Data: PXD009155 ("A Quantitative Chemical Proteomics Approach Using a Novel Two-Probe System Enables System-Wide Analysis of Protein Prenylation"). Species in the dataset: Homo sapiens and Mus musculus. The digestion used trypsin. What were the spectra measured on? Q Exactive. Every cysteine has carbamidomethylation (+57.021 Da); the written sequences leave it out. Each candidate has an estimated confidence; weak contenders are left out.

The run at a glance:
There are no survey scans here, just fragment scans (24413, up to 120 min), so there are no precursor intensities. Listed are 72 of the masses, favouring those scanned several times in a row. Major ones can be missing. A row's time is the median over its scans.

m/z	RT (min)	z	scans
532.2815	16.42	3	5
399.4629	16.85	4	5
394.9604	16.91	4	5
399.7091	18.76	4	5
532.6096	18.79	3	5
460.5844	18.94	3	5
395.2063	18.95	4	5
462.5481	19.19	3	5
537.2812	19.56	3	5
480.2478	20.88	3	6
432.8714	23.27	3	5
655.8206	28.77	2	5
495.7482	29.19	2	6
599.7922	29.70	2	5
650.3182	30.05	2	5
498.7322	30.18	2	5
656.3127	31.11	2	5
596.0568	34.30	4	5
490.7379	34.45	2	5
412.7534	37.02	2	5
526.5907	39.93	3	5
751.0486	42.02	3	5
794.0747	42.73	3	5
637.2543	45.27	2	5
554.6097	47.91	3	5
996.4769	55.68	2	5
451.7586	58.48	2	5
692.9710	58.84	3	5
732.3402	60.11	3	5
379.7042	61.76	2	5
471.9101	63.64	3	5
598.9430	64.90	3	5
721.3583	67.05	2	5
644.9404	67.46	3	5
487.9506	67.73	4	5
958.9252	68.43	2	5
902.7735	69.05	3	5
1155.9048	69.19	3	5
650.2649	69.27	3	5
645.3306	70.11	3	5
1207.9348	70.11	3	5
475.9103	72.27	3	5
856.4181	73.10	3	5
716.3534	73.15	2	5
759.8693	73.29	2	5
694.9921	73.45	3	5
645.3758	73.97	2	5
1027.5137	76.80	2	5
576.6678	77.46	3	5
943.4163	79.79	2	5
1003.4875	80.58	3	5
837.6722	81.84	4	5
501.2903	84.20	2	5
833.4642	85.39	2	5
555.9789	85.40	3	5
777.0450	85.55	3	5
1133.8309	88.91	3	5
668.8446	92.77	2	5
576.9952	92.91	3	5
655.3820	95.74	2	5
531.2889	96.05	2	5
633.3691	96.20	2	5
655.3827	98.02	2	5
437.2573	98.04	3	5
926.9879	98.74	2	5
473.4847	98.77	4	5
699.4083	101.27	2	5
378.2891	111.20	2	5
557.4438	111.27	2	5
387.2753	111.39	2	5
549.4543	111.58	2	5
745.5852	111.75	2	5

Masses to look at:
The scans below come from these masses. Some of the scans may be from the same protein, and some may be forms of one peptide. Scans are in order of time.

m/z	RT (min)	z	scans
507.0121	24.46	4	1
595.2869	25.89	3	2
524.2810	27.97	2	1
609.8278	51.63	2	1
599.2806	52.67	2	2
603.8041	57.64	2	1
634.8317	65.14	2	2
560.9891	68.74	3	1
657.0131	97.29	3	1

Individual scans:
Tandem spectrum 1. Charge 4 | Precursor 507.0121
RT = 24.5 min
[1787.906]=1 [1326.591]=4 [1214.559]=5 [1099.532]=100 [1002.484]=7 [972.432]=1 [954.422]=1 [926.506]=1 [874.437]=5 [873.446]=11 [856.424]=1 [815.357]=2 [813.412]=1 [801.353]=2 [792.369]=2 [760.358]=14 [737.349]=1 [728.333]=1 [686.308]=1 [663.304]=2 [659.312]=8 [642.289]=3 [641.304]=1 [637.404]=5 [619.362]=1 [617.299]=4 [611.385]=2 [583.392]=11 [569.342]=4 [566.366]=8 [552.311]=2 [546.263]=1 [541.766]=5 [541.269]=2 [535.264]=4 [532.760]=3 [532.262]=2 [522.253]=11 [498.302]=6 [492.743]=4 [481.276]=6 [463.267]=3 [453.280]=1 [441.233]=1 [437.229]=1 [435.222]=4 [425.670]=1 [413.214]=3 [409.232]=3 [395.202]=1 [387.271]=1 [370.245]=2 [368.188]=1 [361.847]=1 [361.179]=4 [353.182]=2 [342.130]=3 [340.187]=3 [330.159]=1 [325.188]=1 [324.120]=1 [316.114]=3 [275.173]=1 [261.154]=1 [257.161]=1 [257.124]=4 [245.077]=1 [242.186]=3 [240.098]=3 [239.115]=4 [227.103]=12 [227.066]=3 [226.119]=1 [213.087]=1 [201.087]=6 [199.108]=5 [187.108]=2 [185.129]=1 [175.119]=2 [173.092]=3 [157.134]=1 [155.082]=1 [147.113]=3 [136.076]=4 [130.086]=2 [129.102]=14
Best hit: LKQQIAEDPELTHSSSNK (firm)
Identified fragments: 147.113 y(1); 261.154 y(2); 435.222 y(4); 522.253 y(5); 659.312 y(6); 330.159 y(6)^2+; 760.358 y(7); 873.446 y(8); 437.229 y(8)^2+; 1002.484 y(9); 1099.532 y(10); 1214.559 y(11); 242.186 b(2); 370.245 b(3); 498.302 b(4); 611.385 b(5); 926.506 b(8); 129.102 y(1)-H2O; 130.086 y(1)-NH3; 641.304 y(6)-H2O; 642.289 y(6)-NH3; 856.424 y(8)-NH3; 492.743 y(9)-H2O^2+; 541.269 y(10)-H2O^2+; 541.766 y(10)-NH3^2+; 1326.591 y(12)-NH3; 663.304 y(12)-H2O^2+; 481.276 b(4)-NH3; 874.437 b(16)-NH3^2+; 583.392 a(5); 157.134 internal-IA-CO; 173.092 internal-AE-CO; 185.129 internal-IA; 199.108 internal-PE-CO; 201.087 internal-AE; 213.087 internal-DP; 227.066 internal-ED-H2O; 227.103 internal-PE; 239.115 internal-TH; 245.077 internal-ED; 257.124 internal-QQ; 257.161 internal-KQ; 316.114 internal-AED; 324.120 internal-EDP-H2O; 340.187 internal-PEL; 342.130 internal-EDP; 441.233 internal-PELT

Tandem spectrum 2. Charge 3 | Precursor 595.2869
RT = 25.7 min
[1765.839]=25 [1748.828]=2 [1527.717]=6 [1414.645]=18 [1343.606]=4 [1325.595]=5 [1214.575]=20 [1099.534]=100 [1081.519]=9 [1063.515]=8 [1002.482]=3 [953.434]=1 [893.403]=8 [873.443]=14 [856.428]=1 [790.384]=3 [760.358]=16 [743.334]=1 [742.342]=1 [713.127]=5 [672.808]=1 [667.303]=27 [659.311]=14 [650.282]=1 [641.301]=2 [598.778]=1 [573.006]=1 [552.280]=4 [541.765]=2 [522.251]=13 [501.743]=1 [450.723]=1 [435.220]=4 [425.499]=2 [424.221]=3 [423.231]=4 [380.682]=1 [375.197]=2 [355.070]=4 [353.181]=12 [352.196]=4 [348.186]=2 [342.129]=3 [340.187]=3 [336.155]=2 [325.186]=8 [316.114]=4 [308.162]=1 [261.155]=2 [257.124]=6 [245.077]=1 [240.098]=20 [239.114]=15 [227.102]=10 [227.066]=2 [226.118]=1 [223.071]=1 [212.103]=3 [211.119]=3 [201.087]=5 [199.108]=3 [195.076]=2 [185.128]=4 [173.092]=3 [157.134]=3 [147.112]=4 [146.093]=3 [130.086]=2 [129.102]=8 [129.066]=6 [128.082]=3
Compared with scan 1, the neutral mass is about 241.18 Da lighter. Recurring here: scan 1's y(4), y(5), y(6), y(7), y(8), y(9), y(10) and y(11). Moved by the same mass: scan 1's b(4) to 257.124 (b(2) here).
Best hit: QQIAEDPELTHSSSNK (firm)
Identified fragments: 147.112 y(1); 261.155 y(2); 348.186 y(3); 435.220 y(4); 522.251 y(5); 659.311 y(6); 760.358 y(7); 380.682 y(7)^2+; 873.443 y(8); 1002.482 y(9); 501.743 y(9)^2+; 1099.534 y(10); 1214.575 y(11); 1343.606 y(12); 1414.645 y(13); 1527.717 y(14); 257.124 b(2); 129.102 y(1)-H2O; 130.086 y(1)-NH3; 641.301 y(6)-H2O; 742.342 y(7)-H2O; 743.334 y(7)-NH3; 1081.519 y(10)-H2O; 541.765 y(10)-NH3^2+; 598.778 y(11)-H2O^2+; 1325.595 y(12)-H2O; 239.114 b(2)-H2O; 240.098 b(2)-NH3; 352.196 b(3)-H2O; 353.181 b(3)-NH3; 423.231 b(4)-H2O; 424.221 b(4)-NH3; 552.280 b(5)-H2O; 667.303 b(6)-H2O; 893.403 b(8)-H2O; 157.134 internal-IA-CO; 173.092 internal-AE-CO; 185.128 internal-IA; 199.108 internal-PE-CO; 201.087 internal-AE; 227.066 internal-ED-H2O; 227.102 internal-PE; 245.077 internal-ED; 316.114 internal-AED; 340.187 internal-PEL; 342.129 internal-EDP

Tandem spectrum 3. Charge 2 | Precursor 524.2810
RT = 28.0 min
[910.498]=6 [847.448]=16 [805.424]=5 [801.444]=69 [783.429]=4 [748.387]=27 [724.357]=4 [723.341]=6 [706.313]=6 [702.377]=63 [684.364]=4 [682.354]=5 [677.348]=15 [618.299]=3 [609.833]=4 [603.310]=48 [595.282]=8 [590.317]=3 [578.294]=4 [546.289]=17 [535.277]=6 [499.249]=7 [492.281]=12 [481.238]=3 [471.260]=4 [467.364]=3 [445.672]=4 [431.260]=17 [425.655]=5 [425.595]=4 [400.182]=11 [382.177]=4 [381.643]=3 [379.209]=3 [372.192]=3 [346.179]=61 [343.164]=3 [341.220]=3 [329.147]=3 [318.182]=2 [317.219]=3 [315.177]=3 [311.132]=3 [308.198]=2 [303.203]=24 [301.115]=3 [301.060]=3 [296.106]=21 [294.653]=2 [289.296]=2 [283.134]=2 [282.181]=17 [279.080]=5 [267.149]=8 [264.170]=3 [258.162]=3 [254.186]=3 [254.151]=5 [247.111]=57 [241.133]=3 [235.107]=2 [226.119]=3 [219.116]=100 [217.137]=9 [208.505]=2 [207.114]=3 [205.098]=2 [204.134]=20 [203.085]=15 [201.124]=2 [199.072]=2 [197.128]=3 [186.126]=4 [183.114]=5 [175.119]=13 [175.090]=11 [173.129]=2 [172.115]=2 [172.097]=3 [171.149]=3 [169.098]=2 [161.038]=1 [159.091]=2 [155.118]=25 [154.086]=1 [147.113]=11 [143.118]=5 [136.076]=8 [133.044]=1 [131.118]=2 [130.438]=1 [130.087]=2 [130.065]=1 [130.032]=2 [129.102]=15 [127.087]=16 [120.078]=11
Best hit: M[Oxidation]VVVGN[Deamidated]GAVGK (firm)
Identified fragments: 147.113 y(1); 204.134 y(2); 303.203 y(3); 431.260 y(5); 546.289 y(6); 603.310 y(7); 702.377 y(8); 801.444 y(9); 247.111 b(2); 346.179 b(3); 129.102 y(1)-H2O; 130.087 y(1)-NH3; 183.114 b(2)-CH4SO; 282.181 b(3)-CH4SO; 219.116 a(2); 318.182 a(3); 492.281 p-CH4SO^2+; 301.115 internal-GN[Deamidated]GA; 329.147 internal-VGN[Deamidated]G; 343.164 internal-N[Deamidated]GAV

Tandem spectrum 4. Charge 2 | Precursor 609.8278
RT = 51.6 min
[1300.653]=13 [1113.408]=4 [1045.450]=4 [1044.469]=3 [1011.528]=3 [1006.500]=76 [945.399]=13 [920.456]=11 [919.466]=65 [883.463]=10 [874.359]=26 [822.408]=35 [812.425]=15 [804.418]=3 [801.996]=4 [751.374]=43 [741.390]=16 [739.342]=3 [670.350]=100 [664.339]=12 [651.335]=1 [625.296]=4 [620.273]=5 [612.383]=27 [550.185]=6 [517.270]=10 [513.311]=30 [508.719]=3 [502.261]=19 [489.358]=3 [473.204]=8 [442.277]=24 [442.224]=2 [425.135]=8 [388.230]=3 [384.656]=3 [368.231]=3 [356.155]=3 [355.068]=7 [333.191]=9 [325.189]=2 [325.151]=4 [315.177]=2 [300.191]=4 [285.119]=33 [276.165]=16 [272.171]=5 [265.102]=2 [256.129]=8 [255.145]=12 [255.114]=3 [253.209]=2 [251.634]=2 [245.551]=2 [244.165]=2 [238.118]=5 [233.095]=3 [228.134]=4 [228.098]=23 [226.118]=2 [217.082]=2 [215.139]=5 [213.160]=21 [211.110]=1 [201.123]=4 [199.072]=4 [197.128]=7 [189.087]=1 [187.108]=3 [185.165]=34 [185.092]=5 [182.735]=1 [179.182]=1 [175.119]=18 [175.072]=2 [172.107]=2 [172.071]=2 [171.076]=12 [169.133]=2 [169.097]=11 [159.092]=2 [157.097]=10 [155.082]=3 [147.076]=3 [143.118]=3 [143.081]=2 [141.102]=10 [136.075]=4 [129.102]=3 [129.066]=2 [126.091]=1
Best hit: LVSPASFENVR (firm)
Identified fragments: 175.119 y(1); 388.230 y(3); 517.270 y(4); 664.339 y(5); 751.374 y(6); 822.408 y(7); 919.466 y(8); 1006.500 y(9); 213.160 b(2); 300.191 b(3); 185.165 a(2); 238.118 internal-SPA-H2O; 256.129 internal-SPA

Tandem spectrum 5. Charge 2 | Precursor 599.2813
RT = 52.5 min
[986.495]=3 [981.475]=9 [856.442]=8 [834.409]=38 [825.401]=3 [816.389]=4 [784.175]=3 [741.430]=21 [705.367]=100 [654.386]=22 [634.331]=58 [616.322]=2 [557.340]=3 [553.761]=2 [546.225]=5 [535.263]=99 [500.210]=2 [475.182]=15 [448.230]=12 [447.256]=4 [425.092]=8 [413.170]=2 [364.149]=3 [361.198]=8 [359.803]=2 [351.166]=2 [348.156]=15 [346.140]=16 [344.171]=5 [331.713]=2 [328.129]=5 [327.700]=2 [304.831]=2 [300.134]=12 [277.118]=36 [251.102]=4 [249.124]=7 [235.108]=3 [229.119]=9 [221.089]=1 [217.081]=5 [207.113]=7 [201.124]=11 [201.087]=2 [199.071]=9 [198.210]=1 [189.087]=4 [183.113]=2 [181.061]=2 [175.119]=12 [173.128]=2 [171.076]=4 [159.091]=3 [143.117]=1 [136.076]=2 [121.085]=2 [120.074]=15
Best hit: ESFEAVSSWR (firm)
Identified fragments: 175.119 y(1); 361.198 y(2); 448.230 y(3); 535.263 y(4); 634.331 y(5); 705.367 y(6); 834.409 y(7); 981.475 y(8); 217.081 b(2); 364.149 b(3); 344.171 y(2)-NH3; 616.322 y(5)-H2O; 816.389 y(7)-H2O; 199.071 b(2)-H2O; 346.140 b(3)-H2O; 475.182 b(4)-H2O; 546.225 b(5)-H2O; 189.087 a(2); 201.087 internal-EA; 207.113 internal-SF-CO; 235.108 internal-SF; 249.124 internal-FE-CO; 277.118 internal-FE; 348.156 internal-FEA; 159.091 imm. W

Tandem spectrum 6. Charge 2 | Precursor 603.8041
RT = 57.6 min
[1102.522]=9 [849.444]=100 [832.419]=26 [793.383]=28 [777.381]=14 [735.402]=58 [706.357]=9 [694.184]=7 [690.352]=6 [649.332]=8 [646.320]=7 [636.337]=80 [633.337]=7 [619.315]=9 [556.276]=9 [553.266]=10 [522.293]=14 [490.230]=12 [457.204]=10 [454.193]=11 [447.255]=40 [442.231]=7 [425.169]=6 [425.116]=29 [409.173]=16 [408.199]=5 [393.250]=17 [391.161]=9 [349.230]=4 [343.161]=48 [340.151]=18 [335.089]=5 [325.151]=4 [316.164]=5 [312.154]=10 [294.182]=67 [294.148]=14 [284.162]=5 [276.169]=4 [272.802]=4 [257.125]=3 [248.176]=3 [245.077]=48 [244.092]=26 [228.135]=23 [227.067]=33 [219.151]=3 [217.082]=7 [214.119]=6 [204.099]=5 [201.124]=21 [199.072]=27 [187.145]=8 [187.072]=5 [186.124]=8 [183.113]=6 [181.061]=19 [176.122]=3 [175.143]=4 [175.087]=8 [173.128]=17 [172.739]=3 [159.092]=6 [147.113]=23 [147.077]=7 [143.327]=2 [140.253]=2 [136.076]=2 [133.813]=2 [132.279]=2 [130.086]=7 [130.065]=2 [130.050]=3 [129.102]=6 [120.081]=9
Best hit: EDLNVNEVFK (firm)
Identified fragments: 147.113 y(1); 294.182 y(2); 393.250 y(3); 522.293 y(4); 636.337 y(5); 735.402 y(6); 849.444 y(7); 245.077 b(2); 129.102 y(1)-H2O; 130.086 y(1)-NH3; 276.169 y(2)-H2O; 619.315 y(5)-NH3; 832.419 y(7)-NH3; 227.067 b(2)-H2O; 340.151 b(3)-H2O; 454.193 b(4)-H2O; 553.266 b(5)-H2O; 217.082 a(2); 186.124 internal-NV-CO; 214.119 internal-NV; 228.135 internal-LN; 244.092 internal-NE; 343.161 internal-DLN; 442.231 internal-DLNV; 457.204 internal-NVNE; 490.230 internal-NEVF; 120.081 imm. F

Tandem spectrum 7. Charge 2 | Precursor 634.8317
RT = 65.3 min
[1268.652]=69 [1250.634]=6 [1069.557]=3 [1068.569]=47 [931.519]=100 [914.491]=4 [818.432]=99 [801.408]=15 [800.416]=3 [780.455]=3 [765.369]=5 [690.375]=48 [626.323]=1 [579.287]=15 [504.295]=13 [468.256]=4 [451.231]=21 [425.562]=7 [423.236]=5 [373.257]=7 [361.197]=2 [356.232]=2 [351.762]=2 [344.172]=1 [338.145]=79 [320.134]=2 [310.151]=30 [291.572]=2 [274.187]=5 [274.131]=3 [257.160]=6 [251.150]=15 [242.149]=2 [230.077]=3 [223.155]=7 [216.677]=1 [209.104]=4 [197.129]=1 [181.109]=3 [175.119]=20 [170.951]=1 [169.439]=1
Best hit: [Acetyl]-SAHLQWMVVR (firm)
Identified fragments: 175.119 y(1); 274.187 y(2); 373.257 y(3); 504.295 y(4); 690.375 y(5); 818.432 y(6); 931.519 y(7); 1068.569 y(8); 338.145 b(3); 451.231 b(4); 579.287 b(5); 765.369 b(6); 257.160 y(2)-NH3; 356.232 y(3)-NH3; 801.408 y(6)-NH3; 914.491 y(7)-NH3; 320.134 b(3)-H2O; 310.151 a(3); 423.236 a(4); 626.323 p-NH3^2+; 1268.652 p; 181.109 internal-AH-CO; 209.104 internal-AH; 223.155 internal-HL-CO; 242.149 internal-LQ; 251.150 internal-HL

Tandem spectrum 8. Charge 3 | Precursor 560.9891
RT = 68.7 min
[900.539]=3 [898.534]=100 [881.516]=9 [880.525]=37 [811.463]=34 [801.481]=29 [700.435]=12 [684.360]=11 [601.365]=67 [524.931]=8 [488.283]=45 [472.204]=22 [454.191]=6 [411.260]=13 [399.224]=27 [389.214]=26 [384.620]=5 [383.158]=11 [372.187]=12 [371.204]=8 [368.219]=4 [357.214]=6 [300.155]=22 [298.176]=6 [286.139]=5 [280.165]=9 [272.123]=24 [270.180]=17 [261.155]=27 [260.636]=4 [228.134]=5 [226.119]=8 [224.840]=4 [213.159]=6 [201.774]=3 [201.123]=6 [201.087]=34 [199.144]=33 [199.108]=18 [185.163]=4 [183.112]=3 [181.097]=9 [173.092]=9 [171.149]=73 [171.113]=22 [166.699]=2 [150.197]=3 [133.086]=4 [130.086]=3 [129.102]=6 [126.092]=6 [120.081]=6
Best hit: VVAEVGDIPTVLVQNK (firm)
Identified fragments: 261.155 y(2); 389.214 y(3); 488.283 y(4); 601.365 y(5); 700.435 y(6); 801.481 y(7); 898.534 y(8); 199.144 b(2); 270.180 b(3); 399.224 b(4); 129.102 y(1)-H2O; 130.086 y(1)-NH3; 371.204 y(3)-H2O; 372.187 y(3)-NH3; 880.525 y(8)-H2O; 881.516 y(8)-NH3; 171.149 a(2); 171.113 internal-VA; 173.092 internal-AE-CO; 181.097 internal-PT-H2O; 183.112 internal-TV-H2O; 185.163 internal-VL-CO; 199.108 internal-PT; 201.087 internal-AE; 201.123 internal-TV; 213.159 internal-VL; 228.134 internal-VQ; 272.123 internal-VGD; 280.165 internal-PTV-H2O; 286.139 internal-EVG; 298.176 internal-PTV; 300.155 internal-VAE; 411.260 internal-IPTV

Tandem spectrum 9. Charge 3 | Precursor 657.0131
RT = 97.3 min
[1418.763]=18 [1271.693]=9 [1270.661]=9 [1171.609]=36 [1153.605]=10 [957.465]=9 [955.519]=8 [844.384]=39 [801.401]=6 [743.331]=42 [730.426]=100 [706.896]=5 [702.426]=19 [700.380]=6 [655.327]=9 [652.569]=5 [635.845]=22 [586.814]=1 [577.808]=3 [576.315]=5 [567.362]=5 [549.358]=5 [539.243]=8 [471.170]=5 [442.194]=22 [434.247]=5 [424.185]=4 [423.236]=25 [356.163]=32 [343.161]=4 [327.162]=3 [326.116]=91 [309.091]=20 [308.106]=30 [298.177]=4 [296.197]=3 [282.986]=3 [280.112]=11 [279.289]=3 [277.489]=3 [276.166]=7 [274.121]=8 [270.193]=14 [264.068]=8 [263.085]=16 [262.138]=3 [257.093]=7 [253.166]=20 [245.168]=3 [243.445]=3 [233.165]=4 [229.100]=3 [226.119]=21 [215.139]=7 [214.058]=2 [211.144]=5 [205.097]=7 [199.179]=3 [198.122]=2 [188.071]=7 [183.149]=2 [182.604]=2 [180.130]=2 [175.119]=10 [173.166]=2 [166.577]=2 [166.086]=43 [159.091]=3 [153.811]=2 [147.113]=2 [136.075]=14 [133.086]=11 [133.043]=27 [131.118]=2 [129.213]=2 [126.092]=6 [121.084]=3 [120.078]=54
Best hit: LRPLSYPQTDVFLICF (firm)
Identified fragments: 166.086 y(1); 326.116 y(2); 270.193 b(2); 567.362 b(5); 730.426 b(6); 1171.609 b(10); 635.845 b(11)^2+; 308.106 y(2)-H2O; 253.166 b(2)-NH3; 175.119 b(3)-H2O^2+; 549.358 b(5)-H2O; 1153.605 b(10)-H2O; 700.380 b(12)-H2O^2+; 702.426 a(6); 183.149 internal-PL-CO; 198.122 internal-PQ-CO; 211.144 internal-PL; 226.119 internal-PQ; 274.121 internal-IC; 298.177 internal-PLS; 442.194 internal-PQTD; 120.078 imm. F; 133.043 imm. C(cam); 136.075 imm. Y

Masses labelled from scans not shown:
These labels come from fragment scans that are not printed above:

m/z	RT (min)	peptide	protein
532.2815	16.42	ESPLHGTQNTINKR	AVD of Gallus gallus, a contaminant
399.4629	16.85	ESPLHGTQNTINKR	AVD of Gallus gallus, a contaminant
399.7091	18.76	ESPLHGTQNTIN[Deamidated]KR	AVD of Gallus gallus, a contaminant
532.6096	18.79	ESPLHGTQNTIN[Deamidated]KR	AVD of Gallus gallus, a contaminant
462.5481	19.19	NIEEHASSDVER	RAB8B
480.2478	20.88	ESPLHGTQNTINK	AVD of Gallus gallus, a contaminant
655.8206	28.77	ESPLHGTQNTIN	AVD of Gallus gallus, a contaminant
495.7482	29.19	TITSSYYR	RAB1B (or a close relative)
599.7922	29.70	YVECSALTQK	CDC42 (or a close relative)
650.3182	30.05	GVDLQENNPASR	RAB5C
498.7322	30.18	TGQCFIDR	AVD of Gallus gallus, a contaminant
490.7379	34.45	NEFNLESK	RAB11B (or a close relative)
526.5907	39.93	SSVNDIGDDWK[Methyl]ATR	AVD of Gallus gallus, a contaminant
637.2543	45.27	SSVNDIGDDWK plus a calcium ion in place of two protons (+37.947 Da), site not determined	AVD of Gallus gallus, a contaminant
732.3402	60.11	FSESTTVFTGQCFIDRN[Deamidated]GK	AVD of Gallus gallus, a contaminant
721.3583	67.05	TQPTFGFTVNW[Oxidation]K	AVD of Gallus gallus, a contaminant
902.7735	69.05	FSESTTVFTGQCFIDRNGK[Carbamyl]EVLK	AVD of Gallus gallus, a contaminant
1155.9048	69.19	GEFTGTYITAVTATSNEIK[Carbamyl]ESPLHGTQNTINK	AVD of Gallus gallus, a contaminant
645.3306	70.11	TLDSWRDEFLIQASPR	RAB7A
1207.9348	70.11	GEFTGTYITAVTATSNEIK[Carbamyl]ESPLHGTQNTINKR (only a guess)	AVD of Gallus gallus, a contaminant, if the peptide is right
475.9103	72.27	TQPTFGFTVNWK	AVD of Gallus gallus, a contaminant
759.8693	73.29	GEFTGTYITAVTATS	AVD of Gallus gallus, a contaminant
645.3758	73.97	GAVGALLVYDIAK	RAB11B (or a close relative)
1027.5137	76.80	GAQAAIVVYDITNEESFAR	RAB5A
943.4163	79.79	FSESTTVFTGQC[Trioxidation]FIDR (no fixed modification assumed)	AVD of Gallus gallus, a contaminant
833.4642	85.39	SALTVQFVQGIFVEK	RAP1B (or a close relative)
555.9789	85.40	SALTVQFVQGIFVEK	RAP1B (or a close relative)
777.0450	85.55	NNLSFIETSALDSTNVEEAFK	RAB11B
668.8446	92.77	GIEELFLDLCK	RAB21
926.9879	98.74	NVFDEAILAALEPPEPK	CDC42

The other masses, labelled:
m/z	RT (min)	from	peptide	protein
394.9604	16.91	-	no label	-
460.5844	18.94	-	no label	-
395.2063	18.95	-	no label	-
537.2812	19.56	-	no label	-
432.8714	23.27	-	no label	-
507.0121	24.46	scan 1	LKQQIAEDPELTHSSSNK	RAB23
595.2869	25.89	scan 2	QQIAEDPELTHSSSNK	RAB23
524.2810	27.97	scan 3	M[Oxidation]VVVGN[Deamidated]GAVGK	RAB23
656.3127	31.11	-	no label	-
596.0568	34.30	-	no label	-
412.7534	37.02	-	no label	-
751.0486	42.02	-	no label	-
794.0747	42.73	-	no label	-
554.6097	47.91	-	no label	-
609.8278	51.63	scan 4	LVSPASFENVR	RAC1 (or a close relative)
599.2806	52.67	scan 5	ESFEAVSSWR	RAB23
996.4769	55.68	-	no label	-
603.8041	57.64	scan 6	EDLNVNEVFK	RAB23
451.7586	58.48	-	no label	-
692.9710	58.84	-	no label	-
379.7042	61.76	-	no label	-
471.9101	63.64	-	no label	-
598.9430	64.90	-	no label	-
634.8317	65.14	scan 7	[Acetyl]-SAHLQWMVVR	RPL28
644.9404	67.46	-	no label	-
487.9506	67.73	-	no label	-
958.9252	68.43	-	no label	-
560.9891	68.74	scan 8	VVAEVGDIPTVLVQNK	RAB23
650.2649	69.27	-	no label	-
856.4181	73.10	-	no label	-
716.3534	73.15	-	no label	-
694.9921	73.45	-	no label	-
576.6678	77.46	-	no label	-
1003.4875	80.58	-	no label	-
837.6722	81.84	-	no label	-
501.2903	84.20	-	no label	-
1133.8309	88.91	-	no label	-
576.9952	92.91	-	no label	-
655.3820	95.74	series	likely an ethoxylated polymer, in a series 44.026 Da apart in neutral mass	-
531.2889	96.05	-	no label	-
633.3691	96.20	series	likely an ethoxylated polymer, in a series 44.026 Da apart in neutral mass	-
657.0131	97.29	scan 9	LRPLSYPQTDVFLICF	RAC1 (or a close relative)
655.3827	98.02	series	likely an ethoxylated polymer, in a series 44.026 Da apart in neutral mass	-
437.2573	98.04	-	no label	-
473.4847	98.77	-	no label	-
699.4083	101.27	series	likely an ethoxylated polymer, in a series 44.026 Da apart in neutral mass	-
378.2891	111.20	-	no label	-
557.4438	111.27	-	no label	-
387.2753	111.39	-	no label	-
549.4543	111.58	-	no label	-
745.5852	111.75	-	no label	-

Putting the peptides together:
- Scans 1, 2, 3, 5, 6 and 8: 6 peptides of Ras-related protein Rab-23 (RAB23, Q9ULC3). These scans cover residues 12-22, 95-104, 107-122, 154-163 and 173-190 of its 237 residues.
- Scans 4 and 9: 2 peptides of Ras-related C3 botulinum toxin substrate 1 (RAC1, P63000). These scans cover residues 67-82 and 84-94 of its 192 residues. Each could also come from a close relative.